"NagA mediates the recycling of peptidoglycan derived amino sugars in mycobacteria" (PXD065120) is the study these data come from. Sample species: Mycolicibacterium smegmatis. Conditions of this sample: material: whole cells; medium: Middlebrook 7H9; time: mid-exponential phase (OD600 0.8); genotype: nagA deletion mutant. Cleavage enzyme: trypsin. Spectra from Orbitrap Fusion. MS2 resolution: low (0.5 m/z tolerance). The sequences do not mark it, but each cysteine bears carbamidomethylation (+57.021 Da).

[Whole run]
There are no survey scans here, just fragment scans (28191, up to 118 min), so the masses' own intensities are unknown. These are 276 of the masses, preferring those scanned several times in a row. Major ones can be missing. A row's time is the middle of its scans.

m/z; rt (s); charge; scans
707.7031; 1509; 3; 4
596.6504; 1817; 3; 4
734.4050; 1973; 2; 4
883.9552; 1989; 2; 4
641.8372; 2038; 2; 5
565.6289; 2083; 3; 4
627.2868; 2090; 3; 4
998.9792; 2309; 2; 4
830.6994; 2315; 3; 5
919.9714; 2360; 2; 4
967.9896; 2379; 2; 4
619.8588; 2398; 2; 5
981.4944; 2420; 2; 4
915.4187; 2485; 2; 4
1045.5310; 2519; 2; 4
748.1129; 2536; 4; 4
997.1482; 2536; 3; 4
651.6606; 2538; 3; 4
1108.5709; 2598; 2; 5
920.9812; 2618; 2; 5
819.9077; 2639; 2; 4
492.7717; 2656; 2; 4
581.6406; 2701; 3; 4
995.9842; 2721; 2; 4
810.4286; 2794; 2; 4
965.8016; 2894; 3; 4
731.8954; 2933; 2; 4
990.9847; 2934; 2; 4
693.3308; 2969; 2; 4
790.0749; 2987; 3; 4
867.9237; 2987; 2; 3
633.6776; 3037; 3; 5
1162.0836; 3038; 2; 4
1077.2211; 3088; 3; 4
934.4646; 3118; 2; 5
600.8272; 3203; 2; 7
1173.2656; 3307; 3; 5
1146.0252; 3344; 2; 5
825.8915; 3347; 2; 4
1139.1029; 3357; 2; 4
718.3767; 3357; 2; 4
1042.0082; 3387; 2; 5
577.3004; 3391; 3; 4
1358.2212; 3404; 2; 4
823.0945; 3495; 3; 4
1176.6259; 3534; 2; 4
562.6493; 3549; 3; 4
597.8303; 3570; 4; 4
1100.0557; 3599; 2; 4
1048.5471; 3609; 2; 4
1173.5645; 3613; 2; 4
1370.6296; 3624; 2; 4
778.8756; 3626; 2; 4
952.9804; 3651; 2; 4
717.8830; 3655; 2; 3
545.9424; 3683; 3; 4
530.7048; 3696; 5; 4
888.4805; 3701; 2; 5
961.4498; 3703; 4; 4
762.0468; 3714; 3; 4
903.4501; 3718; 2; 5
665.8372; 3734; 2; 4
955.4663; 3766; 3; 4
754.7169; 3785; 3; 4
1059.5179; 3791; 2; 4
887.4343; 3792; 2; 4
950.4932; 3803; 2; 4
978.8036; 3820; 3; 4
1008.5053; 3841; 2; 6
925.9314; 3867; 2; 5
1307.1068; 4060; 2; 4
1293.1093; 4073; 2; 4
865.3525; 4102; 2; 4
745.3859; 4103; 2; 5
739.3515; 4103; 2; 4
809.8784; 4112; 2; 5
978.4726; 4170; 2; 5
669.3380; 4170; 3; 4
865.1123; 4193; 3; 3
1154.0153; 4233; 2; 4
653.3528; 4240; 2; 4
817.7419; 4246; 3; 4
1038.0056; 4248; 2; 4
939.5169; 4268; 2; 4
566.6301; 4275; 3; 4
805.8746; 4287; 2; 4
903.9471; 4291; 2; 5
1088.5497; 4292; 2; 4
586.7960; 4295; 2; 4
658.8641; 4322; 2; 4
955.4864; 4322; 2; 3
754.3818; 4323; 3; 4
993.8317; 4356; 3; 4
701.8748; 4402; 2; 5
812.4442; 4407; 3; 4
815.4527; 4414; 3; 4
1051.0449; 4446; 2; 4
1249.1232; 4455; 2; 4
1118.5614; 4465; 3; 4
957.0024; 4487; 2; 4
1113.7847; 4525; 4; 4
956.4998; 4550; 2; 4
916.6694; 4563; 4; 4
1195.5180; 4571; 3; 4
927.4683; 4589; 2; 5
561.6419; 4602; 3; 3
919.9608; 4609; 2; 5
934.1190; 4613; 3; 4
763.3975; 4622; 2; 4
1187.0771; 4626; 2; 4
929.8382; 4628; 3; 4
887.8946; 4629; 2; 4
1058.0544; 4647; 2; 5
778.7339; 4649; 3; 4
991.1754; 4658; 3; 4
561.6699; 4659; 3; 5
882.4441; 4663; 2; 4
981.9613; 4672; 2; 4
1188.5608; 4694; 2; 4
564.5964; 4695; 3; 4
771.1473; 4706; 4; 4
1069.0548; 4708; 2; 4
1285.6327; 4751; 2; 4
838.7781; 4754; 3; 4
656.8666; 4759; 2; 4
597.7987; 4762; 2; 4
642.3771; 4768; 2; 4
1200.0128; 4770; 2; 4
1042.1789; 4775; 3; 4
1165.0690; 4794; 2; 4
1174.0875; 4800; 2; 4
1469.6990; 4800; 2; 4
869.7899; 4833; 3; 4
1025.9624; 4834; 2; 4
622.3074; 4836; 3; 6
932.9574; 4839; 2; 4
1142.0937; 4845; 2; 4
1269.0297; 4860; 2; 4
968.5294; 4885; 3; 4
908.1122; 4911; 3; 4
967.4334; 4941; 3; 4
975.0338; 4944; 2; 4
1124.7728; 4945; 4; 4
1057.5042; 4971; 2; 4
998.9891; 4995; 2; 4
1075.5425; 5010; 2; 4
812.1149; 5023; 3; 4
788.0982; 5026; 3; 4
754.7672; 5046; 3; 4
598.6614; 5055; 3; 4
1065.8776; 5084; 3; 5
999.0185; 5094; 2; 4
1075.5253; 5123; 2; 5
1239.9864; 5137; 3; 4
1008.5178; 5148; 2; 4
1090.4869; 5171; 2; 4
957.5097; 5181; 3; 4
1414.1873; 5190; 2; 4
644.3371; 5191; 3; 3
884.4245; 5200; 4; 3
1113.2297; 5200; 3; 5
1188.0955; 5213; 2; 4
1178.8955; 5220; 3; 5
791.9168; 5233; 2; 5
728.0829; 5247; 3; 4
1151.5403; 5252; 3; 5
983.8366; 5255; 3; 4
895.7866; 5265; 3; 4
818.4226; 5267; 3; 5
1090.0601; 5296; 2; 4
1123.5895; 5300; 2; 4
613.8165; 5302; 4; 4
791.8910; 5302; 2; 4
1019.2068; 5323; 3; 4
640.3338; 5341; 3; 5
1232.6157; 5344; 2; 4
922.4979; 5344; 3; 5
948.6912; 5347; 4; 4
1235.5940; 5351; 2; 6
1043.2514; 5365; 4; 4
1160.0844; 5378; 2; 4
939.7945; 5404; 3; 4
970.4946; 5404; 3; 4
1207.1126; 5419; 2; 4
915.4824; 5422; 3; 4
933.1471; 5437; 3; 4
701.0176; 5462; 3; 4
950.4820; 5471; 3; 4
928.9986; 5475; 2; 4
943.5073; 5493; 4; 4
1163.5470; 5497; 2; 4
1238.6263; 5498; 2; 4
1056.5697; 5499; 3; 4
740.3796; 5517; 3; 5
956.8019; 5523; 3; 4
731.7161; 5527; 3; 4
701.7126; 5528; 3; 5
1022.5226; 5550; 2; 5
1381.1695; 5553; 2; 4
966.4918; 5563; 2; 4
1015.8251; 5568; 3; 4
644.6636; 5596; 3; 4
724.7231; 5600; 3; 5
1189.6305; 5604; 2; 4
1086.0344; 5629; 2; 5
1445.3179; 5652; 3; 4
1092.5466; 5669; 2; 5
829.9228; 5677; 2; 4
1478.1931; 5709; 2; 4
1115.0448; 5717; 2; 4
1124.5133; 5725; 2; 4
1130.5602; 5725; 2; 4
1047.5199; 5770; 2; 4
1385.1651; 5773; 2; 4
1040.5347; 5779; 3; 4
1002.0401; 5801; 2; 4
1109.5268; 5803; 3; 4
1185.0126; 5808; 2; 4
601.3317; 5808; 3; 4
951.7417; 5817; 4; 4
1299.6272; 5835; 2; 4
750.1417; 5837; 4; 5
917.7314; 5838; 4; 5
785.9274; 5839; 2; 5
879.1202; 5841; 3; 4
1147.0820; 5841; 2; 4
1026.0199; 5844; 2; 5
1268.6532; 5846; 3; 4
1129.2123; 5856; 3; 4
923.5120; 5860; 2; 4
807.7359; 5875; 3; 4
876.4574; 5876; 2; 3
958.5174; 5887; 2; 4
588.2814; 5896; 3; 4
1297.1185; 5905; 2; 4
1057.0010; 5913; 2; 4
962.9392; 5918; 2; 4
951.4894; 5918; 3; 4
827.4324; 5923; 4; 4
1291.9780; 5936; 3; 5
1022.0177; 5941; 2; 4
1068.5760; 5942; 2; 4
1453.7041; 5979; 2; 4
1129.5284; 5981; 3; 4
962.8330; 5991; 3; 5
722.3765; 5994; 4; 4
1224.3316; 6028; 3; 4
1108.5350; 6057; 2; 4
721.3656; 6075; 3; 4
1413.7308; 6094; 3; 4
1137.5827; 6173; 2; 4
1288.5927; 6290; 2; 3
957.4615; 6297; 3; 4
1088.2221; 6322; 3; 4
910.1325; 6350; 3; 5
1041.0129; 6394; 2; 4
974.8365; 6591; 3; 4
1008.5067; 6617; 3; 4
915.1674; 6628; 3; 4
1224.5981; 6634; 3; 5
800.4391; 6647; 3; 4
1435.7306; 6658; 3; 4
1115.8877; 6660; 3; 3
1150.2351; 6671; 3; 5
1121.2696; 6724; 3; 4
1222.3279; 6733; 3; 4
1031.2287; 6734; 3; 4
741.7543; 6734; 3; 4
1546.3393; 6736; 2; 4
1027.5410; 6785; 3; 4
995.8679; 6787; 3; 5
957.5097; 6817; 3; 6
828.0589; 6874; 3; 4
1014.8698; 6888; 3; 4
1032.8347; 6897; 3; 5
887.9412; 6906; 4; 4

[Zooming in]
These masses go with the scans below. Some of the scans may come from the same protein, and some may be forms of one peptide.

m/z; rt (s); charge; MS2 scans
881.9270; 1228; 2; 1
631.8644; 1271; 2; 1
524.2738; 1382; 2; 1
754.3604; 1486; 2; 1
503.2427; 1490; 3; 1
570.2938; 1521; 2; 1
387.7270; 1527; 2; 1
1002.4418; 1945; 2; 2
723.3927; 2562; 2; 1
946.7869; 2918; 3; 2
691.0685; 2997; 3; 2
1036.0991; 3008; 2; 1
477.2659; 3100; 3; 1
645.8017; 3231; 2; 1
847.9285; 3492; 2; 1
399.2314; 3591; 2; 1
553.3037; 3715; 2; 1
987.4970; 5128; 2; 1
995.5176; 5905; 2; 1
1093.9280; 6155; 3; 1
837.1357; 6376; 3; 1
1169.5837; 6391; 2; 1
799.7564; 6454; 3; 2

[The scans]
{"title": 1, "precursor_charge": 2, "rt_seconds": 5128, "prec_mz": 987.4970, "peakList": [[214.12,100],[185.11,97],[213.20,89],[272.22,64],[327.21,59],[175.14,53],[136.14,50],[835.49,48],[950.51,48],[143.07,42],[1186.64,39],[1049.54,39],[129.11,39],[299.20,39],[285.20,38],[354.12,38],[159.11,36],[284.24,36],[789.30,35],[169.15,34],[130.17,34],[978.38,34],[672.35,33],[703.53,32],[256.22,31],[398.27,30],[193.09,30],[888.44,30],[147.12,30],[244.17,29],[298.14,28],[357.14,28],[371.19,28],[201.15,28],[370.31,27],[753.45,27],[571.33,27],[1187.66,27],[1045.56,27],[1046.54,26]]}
Putative peptide: AAALAAGFDHVDYTWIPR, probability 0.99
Fragment ions: 175.14 [y1] | 272.22 [y2] | 571.33 [y4] | 672.35 [y5] | 835.49 [y6] | 950.51 [y7] | 1049.54 [y8] | 1186.64 [y9] | 753.45 [y12^2+] | 143.07 [b2] | 214.12 [b3] | 327.21 [b4] | 398.27 [b5] | 299.20 [a4] | 370.31 [a5] | 978.38 [parent-H2O^2+] | 136.14 [imm Y] | 159.11 [imm W] | 1187.66 [y9 M+1]

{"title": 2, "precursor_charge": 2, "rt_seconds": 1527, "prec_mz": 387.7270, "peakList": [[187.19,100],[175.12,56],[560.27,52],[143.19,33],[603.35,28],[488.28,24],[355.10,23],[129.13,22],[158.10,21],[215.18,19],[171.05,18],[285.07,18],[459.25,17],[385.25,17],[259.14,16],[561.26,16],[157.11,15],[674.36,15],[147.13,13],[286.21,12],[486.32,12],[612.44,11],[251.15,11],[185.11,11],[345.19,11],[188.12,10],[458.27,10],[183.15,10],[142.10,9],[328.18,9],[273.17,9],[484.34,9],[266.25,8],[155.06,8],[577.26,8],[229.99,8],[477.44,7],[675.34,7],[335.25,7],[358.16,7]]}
Putative peptide: TLTNGLR, probability 0.95
Fragment ions: 175.12 [y1] | 345.19 [y3] | 459.25 [y4] | 229.99 [y4^2+] | 560.27 [y5] | 215.18 [b2] | 157.11 [y1-H2O] | 158.10 [y1-NH3] | 187.19 [a2] | 328.18 [y3-NH3 or y6-H2O^2+] | 561.26 [y5 M+1]

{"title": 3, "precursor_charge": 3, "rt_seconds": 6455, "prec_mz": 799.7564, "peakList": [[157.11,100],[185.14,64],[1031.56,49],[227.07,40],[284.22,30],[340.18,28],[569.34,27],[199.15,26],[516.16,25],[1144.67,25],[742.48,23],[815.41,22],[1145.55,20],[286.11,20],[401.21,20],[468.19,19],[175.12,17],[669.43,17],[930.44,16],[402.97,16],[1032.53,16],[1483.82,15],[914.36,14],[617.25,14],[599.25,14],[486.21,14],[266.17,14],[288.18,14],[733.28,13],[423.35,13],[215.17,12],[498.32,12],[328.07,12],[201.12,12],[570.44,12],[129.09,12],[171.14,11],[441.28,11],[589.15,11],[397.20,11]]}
Putative peptide: AIIGDDDLTPEILTDFVTALHK, probability 0.90
Fragment ions: 284.22 [y2] | 397.20 [y3] | 199.15 [y3^2+] | 468.19 [y4] | 569.34 [y5] | 815.41 [y7] | 930.44 [y8] | 1031.56 [y9] | 1144.67 [y10] | 1483.82 [y13] | 742.48 [y13^2+] | 185.14 [b2] | 914.36 [b9] | 129.09 [y1-H2O] | 266.17 [y2-H2O] | 157.11 [a2] | 570.44 [y5 M+1] | 1032.53 [y9 M+1] | 1145.55 [y10 M+1]

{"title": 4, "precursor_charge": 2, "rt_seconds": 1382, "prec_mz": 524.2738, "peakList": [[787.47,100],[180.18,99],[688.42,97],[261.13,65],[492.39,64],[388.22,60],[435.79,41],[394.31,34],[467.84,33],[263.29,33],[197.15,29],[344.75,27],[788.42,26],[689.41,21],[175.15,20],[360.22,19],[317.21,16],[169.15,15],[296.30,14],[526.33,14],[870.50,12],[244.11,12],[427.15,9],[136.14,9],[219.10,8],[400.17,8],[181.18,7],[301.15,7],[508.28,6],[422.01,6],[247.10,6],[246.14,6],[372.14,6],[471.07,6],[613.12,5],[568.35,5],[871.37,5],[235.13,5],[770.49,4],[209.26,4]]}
Putative peptide: LM[+15.9949]VYHAAAR, probability 0.99
Fragment ions: 175.15 [y1] | 246.14 [y2] | 317.21 [y3] | 388.22 [y4] | 263.29 [y5^2+] | 688.42 [y6] | 344.75 [y6^2+] | 787.47 [y7] | 394.31 [y7^2+] | 467.84 [y8^2+] | 261.13 [b2] | 360.22 [b3] | 508.28 [y5-NH3] | 770.49 [y7-NH3] | 244.11 [b2-NH3] | 136.14 [imm Y] | 689.41 [y6 M+1] | 788.42 [y7 M+1]

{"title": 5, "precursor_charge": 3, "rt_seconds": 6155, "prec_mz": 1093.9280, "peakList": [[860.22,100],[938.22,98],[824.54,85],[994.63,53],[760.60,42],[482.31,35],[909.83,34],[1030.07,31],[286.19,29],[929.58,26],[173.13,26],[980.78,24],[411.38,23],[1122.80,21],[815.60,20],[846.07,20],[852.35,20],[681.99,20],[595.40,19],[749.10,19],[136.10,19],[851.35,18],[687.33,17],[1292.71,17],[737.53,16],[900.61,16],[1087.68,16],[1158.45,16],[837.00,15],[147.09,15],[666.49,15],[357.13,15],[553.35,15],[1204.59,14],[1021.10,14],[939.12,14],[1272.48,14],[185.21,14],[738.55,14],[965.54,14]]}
Putative peptide: TALATLDHTRPTIGAQAVGIAQGALDAAIAYTK, probability 0.99
Fragment ions: 147.09 [y1] | 411.38 [y3] | 482.31 [y4] | 595.40 [y5] | 666.49 [y6] | 737.53 [y7] | 852.35 [y8] | 965.54 [y9] | 1292.71 [y13] | 173.13 [b2] | 286.19 [b3] | 357.13 [b4] | 760.60 [b15^2+] | 824.54 [b16^2+] | 860.22 [b17^2+] | 909.83 [b18^2+] | 938.22 [b19^2+] | 994.63 [b20^2+] | 1030.07 [b21^2+] | 1122.80 [b23^2+] | 749.10 [b23^3+] | 1158.45 [b24^2+] | 1272.48 [b26^2+] | 1204.59 [y12-NH3] | 553.35 [b6-H2O] | 815.60 [b16-H2O^2+] | 900.61 [b18-H2O^2+] | 1021.10 [b21-H2O^2+] | 687.33 [b21^3+ or b13-H2O^2+] | 136.10 [imm Y]

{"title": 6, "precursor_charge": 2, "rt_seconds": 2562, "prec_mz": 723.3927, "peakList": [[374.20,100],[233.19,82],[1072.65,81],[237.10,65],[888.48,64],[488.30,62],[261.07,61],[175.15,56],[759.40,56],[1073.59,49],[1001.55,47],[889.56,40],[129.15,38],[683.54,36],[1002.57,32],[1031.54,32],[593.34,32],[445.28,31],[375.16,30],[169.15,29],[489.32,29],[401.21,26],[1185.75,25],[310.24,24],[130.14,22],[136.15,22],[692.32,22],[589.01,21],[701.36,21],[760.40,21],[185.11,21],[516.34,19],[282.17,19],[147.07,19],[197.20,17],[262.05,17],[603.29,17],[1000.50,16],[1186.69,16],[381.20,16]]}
Putative peptide: M[+15.9949]LIAIEGVDGAGKR, probability 0.99
Fragment ions: 175.15 [y1] | 488.30 [y5] | 603.29 [y6] | 759.40 [y8] | 888.48 [y9] | 1001.55 [y10] | 1072.65 [y11] | 1185.75 [y12] | 593.34 [y12^2+] | 261.07 [b2] | 374.20 [b3] | 445.28 [b4] | 233.19 [a2] | 375.16 [b3 M+1] | 760.40 [y8 M+1] | 889.56 [y9 M+1] | 1002.57 [y10 M+1] | 1073.59 [y11 M+1] | 1186.69 [y12 M+1]

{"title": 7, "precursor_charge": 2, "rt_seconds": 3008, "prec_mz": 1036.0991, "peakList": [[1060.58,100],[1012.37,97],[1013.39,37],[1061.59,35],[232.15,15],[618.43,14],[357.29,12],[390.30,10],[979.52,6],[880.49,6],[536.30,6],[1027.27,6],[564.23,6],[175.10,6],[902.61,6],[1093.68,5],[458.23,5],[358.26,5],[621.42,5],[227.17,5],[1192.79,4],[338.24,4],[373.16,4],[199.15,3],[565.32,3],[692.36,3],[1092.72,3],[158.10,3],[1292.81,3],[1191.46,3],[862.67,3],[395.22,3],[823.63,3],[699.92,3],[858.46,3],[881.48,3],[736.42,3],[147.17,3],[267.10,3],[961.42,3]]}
Putative peptide: IIAEHGASTVLVVSHVTPIK, probability 0.90
Fragment ions: 147.17 [y1] | 357.29 [y3] | 458.23 [y4] | 1292.81 [y12] | 227.17 [b2] | 564.23 [b5] | 621.42 [b6] | 692.36 [b7] | 961.42 [b10-H2O] | 199.15 [a2] | 536.30 [a5] | 1027.27 [parent-H2O^2+]

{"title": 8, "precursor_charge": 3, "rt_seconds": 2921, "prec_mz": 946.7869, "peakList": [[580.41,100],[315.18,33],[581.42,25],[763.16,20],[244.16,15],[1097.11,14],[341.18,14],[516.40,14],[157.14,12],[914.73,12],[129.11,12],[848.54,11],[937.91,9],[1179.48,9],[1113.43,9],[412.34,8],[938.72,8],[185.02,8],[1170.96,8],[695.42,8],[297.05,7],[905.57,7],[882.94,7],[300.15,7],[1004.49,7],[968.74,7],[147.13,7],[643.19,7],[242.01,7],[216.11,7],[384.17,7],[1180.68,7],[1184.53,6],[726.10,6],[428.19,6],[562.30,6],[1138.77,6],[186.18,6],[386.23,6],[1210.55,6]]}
Putative peptide: LANEAM[+15.9949]DAAAGIAVPDKASESDDPPAPAK, probability 0.99
Fragment ions: 147.13 [y1] | 315.18 [y3] | 386.23 [y4] | 580.41 [y6] | 695.42 [y7] | 1113.43 [y11] | 1184.53 [y12] | 763.16 [y15^2+] | 968.74 [y20^2+] | 1097.11 [y23^2+] | 185.02 [b2] | 428.19 [b4] | 516.40 [b11^2+] | 129.11 [y1-H2O] | 562.30 [y6-H2O] | 157.14 [a2] | 581.42 [y6 M+1]

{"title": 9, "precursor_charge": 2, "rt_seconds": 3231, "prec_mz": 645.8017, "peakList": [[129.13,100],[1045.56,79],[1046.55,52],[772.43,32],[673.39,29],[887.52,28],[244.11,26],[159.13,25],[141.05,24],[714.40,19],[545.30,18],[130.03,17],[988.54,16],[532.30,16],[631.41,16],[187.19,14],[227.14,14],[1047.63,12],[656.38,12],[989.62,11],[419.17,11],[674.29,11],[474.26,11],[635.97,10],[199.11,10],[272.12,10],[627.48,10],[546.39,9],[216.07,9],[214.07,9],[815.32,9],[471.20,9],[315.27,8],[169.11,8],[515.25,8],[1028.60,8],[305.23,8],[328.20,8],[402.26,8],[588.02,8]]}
Putative peptide: ADGDDWVLNGTK, probability 0.99
Fragment ions: 305.23 [y3] | 419.17 [y4] | 532.30 [y5] | 631.41 [y6] | 187.19 [b2] | 244.11 [b3] | 474.26 [b5] | 129.13 [y1-H2O] | 402.26 [y4-NH3] | 169.11 [b2-H2O] | 216.07 [a3]

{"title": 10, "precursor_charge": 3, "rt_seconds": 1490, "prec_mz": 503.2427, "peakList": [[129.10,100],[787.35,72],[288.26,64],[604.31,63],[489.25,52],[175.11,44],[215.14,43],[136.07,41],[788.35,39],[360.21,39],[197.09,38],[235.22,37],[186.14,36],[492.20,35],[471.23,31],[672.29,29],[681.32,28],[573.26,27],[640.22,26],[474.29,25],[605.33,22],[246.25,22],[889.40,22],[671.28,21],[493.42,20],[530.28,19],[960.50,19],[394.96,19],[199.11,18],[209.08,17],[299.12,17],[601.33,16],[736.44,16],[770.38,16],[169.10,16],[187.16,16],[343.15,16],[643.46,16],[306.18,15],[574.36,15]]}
Putative peptide: EIAPHAADVDENAR, probability 0.99
Fragment ions: 175.11 [y1] | 246.25 [y2] | 360.21 [y3] | 489.25 [y4] | 604.31 [y5] | 889.40 [y8] | 960.50 [y9] | 343.15 [y3-NH3] | 530.28 [b5-H2O] | 601.33 [b6-H2O] | 787.35 [b8-H2O] | 215.14 [a2] | 681.32 [y13-NH3^2+ or y13-H2O^2+] | 605.33 [y5 M+1] | 788.35 [b8-H2O M+1]

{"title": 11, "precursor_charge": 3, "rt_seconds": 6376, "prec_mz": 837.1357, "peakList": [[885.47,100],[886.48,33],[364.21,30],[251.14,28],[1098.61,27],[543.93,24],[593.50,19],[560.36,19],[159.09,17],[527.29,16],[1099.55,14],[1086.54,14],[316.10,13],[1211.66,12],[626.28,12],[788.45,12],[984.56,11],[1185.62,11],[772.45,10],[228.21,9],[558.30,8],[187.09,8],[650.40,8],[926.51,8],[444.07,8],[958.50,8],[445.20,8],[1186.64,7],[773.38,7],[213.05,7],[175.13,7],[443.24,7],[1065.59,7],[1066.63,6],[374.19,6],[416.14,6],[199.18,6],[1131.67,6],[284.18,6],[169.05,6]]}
Putative peptide: LHLPVPDWQVLLNVPTELAAQR, probability 0.99
Fragment ions: 175.13 [y1] | 374.19 [y3] | 558.30 [y5] | 788.45 [y7] | 885.47 [y8] | 984.56 [y9] | 1098.61 [y10] | 1211.66 [y11] | 251.14 [b2] | 364.21 [b3] | 560.36 [b5] | 772.45 [b7] | 958.50 [b8] | 1086.54 [b9] | 543.93 [b9^2+] | 1185.62 [b10] | 593.50 [b10^2+] | 159.09 [imm W] | 886.48 [y8 M+1] | 1099.55 [y10 M+1] | 1186.64 [b10 M+1]

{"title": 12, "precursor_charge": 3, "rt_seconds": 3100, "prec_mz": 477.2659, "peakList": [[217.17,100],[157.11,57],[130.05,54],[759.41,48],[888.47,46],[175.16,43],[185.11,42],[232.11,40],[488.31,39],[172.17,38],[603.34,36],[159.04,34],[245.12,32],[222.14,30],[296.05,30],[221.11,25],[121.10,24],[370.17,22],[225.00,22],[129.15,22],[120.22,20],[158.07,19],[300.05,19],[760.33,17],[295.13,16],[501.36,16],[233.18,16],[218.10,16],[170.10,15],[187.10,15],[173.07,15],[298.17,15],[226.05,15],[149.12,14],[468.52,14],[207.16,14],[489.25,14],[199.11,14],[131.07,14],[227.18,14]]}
Relative to scan 6, the neutral mass is about 15.99 Da lighter. Shared peaks include that scan's y1, y5, y6, y8 and y9. Shifted by that mass: scan 6's b2 to 245.12.
Putative peptide: MLIAIEGVDGAGKR, probability 0.99
Fragment ions: 175.16 [y1] | 488.31 [y5] | 603.34 [y6] | 759.41 [y8] | 888.47 [y9] | 501.36 [y10^2+] | 245.12 [b2] | 157.11 [y1-H2O] | 217.17 [a2] | 489.25 [y5 M+1] | 760.33 [y8 M+1]

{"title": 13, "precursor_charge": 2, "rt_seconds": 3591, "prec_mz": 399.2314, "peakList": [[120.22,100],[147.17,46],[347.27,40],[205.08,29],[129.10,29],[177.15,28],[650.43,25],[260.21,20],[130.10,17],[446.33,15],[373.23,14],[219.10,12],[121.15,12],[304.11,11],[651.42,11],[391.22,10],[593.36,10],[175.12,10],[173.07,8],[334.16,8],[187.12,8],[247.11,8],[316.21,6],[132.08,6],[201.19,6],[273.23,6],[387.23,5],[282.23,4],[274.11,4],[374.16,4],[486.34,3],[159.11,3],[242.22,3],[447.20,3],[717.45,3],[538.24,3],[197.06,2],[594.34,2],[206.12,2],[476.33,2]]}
Putative peptide: GFGYLLK, probability 0.98
Fragment ions: 147.17 [y1] | 260.21 [y2] | 373.23 [y3] | 593.36 [y5] | 205.08 [b2] | 538.24 [b5] | 129.10 [y1-H2O] | 242.22 [y2-H2O] | 187.12 [b2-H2O] | 177.15 [a2] | 120.22 [imm F] | 374.16 [y3 M+1] | 594.34 [y5 M+1]

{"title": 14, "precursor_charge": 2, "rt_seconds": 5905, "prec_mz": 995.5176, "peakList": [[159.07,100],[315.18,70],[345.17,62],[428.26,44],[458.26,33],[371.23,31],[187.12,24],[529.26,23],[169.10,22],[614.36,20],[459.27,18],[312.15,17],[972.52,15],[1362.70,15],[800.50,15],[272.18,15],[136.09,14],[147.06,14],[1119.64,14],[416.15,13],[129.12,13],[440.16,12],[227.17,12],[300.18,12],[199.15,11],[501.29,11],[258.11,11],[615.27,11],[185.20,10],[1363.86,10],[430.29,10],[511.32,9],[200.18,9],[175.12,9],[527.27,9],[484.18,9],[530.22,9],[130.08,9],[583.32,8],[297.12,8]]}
Putative peptide: SAWIAVNEFGDSVSVLPAK, probability 0.99
Fragment ions: 147.06 [y1] | 315.18 [y3] | 428.26 [y4] | 527.27 [y5] | 614.36 [y6] | 800.50 [y8] | 972.52 [y10] | 1119.64 [y11] | 1362.70 [y13] | 345.17 [b3] | 458.26 [b4] | 529.26 [b5] | 129.12 [y1-H2O] | 297.12 [y3-H2O] | 440.16 [b4-H2O] | 511.32 [b5-H2O] | 430.29 [a4] | 501.29 [a5] | 530.22 [b5 M+1] | 615.27 [y6 M+1] | 1363.86 [y13 M+1]

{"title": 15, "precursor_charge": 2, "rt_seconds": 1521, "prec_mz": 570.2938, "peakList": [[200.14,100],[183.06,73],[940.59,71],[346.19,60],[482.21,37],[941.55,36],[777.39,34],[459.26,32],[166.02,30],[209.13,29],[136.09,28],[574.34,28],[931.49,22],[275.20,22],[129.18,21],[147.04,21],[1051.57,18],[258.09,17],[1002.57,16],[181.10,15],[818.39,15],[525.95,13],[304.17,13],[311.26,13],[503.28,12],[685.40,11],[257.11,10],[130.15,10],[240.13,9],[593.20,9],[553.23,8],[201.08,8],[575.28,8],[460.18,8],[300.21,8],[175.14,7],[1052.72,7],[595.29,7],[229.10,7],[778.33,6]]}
Putative peptide: HAEAQEQAKK, probability 0.90
Fragment ions: 147.04 [y1] | 275.20 [y2] | 346.19 [y3] | 931.49 [y8] | 1002.57 [y9] | 209.13 [b2] | 129.18 [y1-H2O] | 257.11 [y2-H2O] | 258.09 [y2-NH3] | 181.10 [a2]

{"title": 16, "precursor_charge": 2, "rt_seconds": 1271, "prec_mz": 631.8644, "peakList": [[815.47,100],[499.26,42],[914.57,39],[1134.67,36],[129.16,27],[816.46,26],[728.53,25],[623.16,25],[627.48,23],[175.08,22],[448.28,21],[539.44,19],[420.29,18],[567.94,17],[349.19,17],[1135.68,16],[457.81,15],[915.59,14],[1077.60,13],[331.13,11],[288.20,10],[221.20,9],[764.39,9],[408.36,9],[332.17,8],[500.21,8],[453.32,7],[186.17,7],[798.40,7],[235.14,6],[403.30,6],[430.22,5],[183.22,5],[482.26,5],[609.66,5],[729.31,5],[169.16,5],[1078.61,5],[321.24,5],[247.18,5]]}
Putative peptide: KGYVSTKPNIR, probability 0.99
Fragment ions: 175.08 [y1] | 288.20 [y2] | 499.26 [y4] | 627.48 [y5] | 728.53 [y6] | 815.47 [y7] | 408.36 [y7^2+] | 914.57 [y8] | 457.81 [y8^2+] | 1077.60 [y9] | 539.44 [y9^2+] | 1134.67 [y10] | 567.94 [y10^2+] | 186.17 [b2] | 349.19 [b3] | 448.28 [b4] | 764.39 [b7] | 482.26 [y4-NH3] | 798.40 [y7-NH3] | 169.16 [b2-NH3] | 331.13 [b3-H2O] | 430.22 [b4-H2O] | 321.24 [a3] | 420.29 [a4] | 623.16 [parent-H2O^2+] | 500.21 [y4 M+1] | 816.46 [y7 M+1] | 915.59 [y8 M+1] | 1078.61 [y9 M+1] | 1135.68 [y10 M+1]

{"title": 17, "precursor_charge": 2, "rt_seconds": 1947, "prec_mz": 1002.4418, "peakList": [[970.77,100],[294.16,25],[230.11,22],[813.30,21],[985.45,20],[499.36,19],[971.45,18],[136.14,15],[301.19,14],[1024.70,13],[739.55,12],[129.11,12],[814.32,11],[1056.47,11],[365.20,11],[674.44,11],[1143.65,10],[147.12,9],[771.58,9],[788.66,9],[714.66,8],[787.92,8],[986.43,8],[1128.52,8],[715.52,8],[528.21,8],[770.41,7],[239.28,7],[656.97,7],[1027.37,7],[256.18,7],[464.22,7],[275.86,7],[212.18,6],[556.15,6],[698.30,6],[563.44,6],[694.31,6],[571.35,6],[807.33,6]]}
Putative peptide: VRQDAGADGDASFGEYAM[+15.9949]K, probability 0.99
Fragment ions: 147.12 [y1] | 294.16 [y2] | 365.20 [y3] | 528.21 [y4] | 256.18 [b2] | 499.36 [b4] | 698.30 [b7] | 813.30 [b8] | 985.45 [b10] | 1056.47 [b11] | 1143.65 [b12] | 674.44 [b14^2+] | 129.11 [y1-H2O] | 239.28 [b2-NH3] | 136.14 [imm Y] | 814.32 [b8 M+1] | 986.43 [b10 M+1]

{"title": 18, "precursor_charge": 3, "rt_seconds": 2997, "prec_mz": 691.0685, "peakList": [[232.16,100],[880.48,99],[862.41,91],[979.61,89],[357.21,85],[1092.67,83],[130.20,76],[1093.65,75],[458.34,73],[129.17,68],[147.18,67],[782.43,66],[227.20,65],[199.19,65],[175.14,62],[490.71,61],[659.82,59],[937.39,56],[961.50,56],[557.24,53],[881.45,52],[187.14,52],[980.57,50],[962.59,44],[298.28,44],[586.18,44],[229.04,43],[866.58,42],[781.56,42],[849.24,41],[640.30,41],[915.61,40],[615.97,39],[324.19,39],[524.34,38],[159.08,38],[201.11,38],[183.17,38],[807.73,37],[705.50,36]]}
Same neutral mass as scan 7, at another charge and at about the same time. Shared peaks include that scan's b2, y1, y3 and y4.
Putative peptide: IIAEHGASTVLVVSHVTPIK, probability 0.99
Fragment ions: 147.18 [y1] | 357.21 [y3] | 458.34 [y4] | 557.24 [y5] | 781.56 [y7] | 615.97 [y18^3+] | 227.20 [b2] | 298.28 [b3] | 807.73 [b16^2+] | 129.17 [y1-H2O] | 199.19 [a2] | 880.48 [b9 or y8] | 1092.67 [y10 or b11]

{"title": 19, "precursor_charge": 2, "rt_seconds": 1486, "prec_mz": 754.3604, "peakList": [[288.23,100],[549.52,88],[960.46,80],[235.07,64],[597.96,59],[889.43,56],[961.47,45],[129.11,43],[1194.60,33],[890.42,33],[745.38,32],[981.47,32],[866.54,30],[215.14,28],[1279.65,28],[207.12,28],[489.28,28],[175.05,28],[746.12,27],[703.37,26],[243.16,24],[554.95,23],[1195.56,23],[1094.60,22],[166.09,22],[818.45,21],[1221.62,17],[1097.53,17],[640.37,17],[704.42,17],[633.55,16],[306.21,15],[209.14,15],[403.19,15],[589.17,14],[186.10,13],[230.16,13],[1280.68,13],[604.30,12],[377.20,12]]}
Same neutral mass as scan 10, at another charge and at about the same time. Recurring here: scan 10's y1, y4, y5, y8 and y9.
Putative peptide: EIAPHAADVDENAR, probability 0.99
Fragment ions: 175.05 [y1] | 489.28 [y4] | 604.30 [y5] | 703.37 [y6] | 818.45 [y7] | 889.43 [y8] | 960.46 [y9] | 1097.53 [y10] | 549.52 [y10^2+] | 1194.60 [y11] | 597.96 [y11^2+] | 633.55 [y12^2+] | 243.16 [b2] | 403.19 [b8^2+] | 215.14 [a2] | 745.38 [parent-H2O^2+] | 890.42 [y8 M+1] | 961.47 [y9 M+1] | 1195.56 [y11 M+1]

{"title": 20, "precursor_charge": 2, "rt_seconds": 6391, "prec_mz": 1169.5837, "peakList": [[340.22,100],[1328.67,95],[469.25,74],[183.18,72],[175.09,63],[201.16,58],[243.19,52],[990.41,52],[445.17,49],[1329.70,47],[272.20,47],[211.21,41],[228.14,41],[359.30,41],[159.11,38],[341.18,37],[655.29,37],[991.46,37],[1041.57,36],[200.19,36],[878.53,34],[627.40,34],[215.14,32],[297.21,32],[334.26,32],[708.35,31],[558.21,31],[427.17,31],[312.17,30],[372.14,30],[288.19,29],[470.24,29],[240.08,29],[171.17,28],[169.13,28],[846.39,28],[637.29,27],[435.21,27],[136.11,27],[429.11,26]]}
Putative peptide: IEPLEEWIGDDYAVSYVAIR, probability 0.90
Fragment ions: 175.09 [y1] | 288.19 [y2] | 359.30 [y3] | 708.35 [y6] | 878.53 [y8] | 1041.57 [y9] | 1328.67 [y12] | 243.19 [b2] | 340.22 [b3] | 435.21 [b4-H2O] | 215.14 [a2] | 312.17 [a3] | 136.11 [imm Y] | 159.11 [imm W] | 1329.70 [y12 M+1]

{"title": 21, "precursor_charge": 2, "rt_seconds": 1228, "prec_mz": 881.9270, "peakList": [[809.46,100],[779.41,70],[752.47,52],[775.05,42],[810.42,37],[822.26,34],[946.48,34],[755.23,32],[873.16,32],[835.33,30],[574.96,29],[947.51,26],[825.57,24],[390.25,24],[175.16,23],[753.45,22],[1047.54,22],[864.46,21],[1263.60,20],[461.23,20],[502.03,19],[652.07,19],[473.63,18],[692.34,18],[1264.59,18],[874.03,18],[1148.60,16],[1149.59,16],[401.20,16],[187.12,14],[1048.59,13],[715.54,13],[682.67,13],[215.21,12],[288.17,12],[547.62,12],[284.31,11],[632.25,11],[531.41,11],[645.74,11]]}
Putative peptide: LTGEVDTTHGPGHAGGTR, probability 0.99
Fragment ions: 175.16 [y1] | 390.25 [y4] | 461.23 [y5] | 752.47 [y8] | 809.46 [y9] | 946.48 [y10] | 1047.54 [y11] | 1148.60 [y12] | 574.96 [y12^2+] | 1263.60 [y13] | 632.25 [y13^2+] | 775.05 [y16^2+] | 825.57 [y17^2+] | 215.21 [b2] | 401.20 [b4] | 652.07 [b13^2+] | 187.12 [a2] | 873.16 [parent-H2O^2+] | 753.45 [y8 M+1] | 810.42 [y9 M+1] | 947.51 [y10 M+1] | 1048.59 [y11 M+1] | 1264.59 [y13 M+1]

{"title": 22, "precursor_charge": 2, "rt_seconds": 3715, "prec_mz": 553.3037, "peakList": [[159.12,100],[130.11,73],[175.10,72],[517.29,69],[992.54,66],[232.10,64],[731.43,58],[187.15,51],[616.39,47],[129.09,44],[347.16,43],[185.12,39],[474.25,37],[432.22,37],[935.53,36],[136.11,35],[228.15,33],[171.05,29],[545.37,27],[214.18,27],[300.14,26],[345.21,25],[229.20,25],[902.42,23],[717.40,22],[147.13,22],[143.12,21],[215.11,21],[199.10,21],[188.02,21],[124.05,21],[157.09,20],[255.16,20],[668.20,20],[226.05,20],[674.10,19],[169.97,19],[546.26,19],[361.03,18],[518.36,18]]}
Putative peptide: LGGFDVTAVAR, probability 0.99
Fragment ions: 175.10 [y1] | 345.21 [y3] | 517.29 [y5] | 616.39 [y6] | 731.43 [y7] | 935.53 [y9] | 992.54 [y10] | 171.05 [b2] | 228.15 [b3] | 157.09 [y1-H2O] | 143.12 [a2] | 518.36 [y5 M+1]

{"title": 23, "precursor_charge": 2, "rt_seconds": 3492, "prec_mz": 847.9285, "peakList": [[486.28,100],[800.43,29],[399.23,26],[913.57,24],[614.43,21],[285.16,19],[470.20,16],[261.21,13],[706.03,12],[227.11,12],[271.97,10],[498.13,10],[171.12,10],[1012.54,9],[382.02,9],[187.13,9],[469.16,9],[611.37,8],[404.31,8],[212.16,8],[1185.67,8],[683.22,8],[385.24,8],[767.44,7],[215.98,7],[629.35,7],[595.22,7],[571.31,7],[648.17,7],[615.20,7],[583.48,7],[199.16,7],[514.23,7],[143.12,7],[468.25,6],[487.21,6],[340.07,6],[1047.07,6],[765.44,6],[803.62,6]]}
Putative peptide: VANPEGDVLWKPGANQ, probability 0.99
Fragment ions: 261.21 [y2] | 486.28 [y5] | 614.43 [y6] | 800.43 [y7] | 913.57 [y8] | 1012.54 [y9] | 706.03 [y13^2+] | 171.12 [b2] | 285.16 [b3] | 382.02 [b4] | 683.22 [b7] | 468.25 [y5-H2O] | 469.16 [y5-NH3] | 765.44 [b8-NH3] | 143.12 [a2] | 487.21 [y5 M+1]

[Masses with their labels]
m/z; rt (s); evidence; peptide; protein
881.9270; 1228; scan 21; LTGEVDTTHGPGHAGGTR; ATPase (A0QYB1)
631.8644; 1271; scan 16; KGYVSTKPNIR; 3'-phosphoadenosine 5'-phosphosulfate sulfotransferase (PAPS reductase)/FAD synthetase (I7G3E1)
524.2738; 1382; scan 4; LM[+15.9949]VYHAAAR; Probable acyl-CoA dehydrogenase fadE25 (A0QTF4)
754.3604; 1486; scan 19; EIAPHAADVDENAR; Probable acyl-CoA dehydrogenase fadE25 (A0QTF4)
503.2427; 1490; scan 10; EIAPHAADVDENAR; Probable acyl-CoA dehydrogenase fadE25 (A0QTF4)
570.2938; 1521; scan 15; HAEAQEQAKK; 3'-phosphoadenosine 5'-phosphosulfate sulfotransferase (PAPS reductase)/FAD synthetase (I7G3E1)
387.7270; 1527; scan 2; TLTNGLR; Thymidylate kinase (A0QTK1)
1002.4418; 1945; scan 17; VRQDAGADGDASFGEYAM[+15.9949]K; 3'-phosphoadenosine 5'-phosphosulfate sulfotransferase (PAPS reductase)/FAD synthetase (I7G3E1)
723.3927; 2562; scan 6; M[+15.9949]LIAIEGVDGAGKR; Thymidylate kinase (A0QTK1)
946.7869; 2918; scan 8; LANEAM[+15.9949]DAAAGIAVPDKASESDDPPAPAK; Phosphoglycerate mutase (A0R094)
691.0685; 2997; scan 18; IIAEHGASTVLVVSHVTPIK; Phosphoglycerate mutase (A0R094)
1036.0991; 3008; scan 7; IIAEHGASTVLVVSHVTPIK; Phosphoglycerate mutase (A0R094)
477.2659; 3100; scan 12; MLIAIEGVDGAGKR; Thymidylate kinase (A0QTK1)
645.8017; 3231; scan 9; ADGDDWVLNGTK; Probable acyl-CoA dehydrogenase fadE25 (A0QTF4)
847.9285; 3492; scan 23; VANPEGDVLWKPGANQ; Corrinoid adenosyltransferase (I7GD68)
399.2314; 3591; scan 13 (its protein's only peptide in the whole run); GFGYLLK; Two-component system response regulator (A0R232) (rests on one peptide)
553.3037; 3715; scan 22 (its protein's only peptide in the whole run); LGGFDVTAVAR; 2-dehydropantoate 2-reductase (A0QWF0) (rests on one peptide)
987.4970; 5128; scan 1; AAALAAGFDHVDYTWIPR; Phosphoglycerate mutase (A0R094)
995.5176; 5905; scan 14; SAWIAVNEFGDSVSVLPAK; Corrinoid adenosyltransferase (I7GD68)
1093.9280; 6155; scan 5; TALATLDHTRPTIGAQAVGIAQGALDAAIAYTK; Probable acyl-CoA dehydrogenase fadE25 (A0QTF4)
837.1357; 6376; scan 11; LHLPVPDWQVLLNVPTELAAQR; Thymidylate kinase (A0QTK1)
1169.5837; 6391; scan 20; IEPLEEWIGDDYAVSYVAIR; 3'-phosphoadenosine 5'-phosphosulfate sulfotransferase (PAPS reductase)/FAD synthetase (I7G3E1)
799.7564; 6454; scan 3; AIIGDDDLTPEILTDFVTALHK; ATPase (A0QYB1)

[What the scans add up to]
- Scans 1, 7, 8 and 18: 3 peptides of Phosphoglycerate mutase (MSMEG_4305, A0R094). These scans cover residues 99-116, 125-153 and 300-319 of its 365 residues.
- Scans 2, 6, 11 and 12: 3 peptides of Thymidylate kinase (MSMEG_1873, A0QTK1). These scans cover residues 1-21 and 128-149 of its 210 residues.
- Scans 3 and 21: 2 peptides of ATPase (MSMEG_3596, A0QYB1). These scans cover residues 143-164 and 404-421 of its 1068 residues.
- Scans 4, 5, 9, 10 and 19: 4 peptides of Probable acyl-CoA dehydrogenase fadE25 (MSMEG_1821, A0QTF4). These scans cover residues 33-46, 152-163, 243-275 and 306-314 of its 389 residues.
- Scans 14 and 23: 2 peptides of Corrinoid adenosyltransferase (MSMEI_4806, I7GD68). These scans cover residues 142-160 and 175-190 of its 190 residues.
- Scans 15, 16, 17 and 20: 4 peptides of 3'-phosphoadenosine 5'-phosphosulfate sulfotransferase (PAPS reductase)/FAD synthetase (MSMEI_1210, I7G3E1). These scans cover residues 114-133, 140-150, 220-238 and 264-273 of its 302 residues.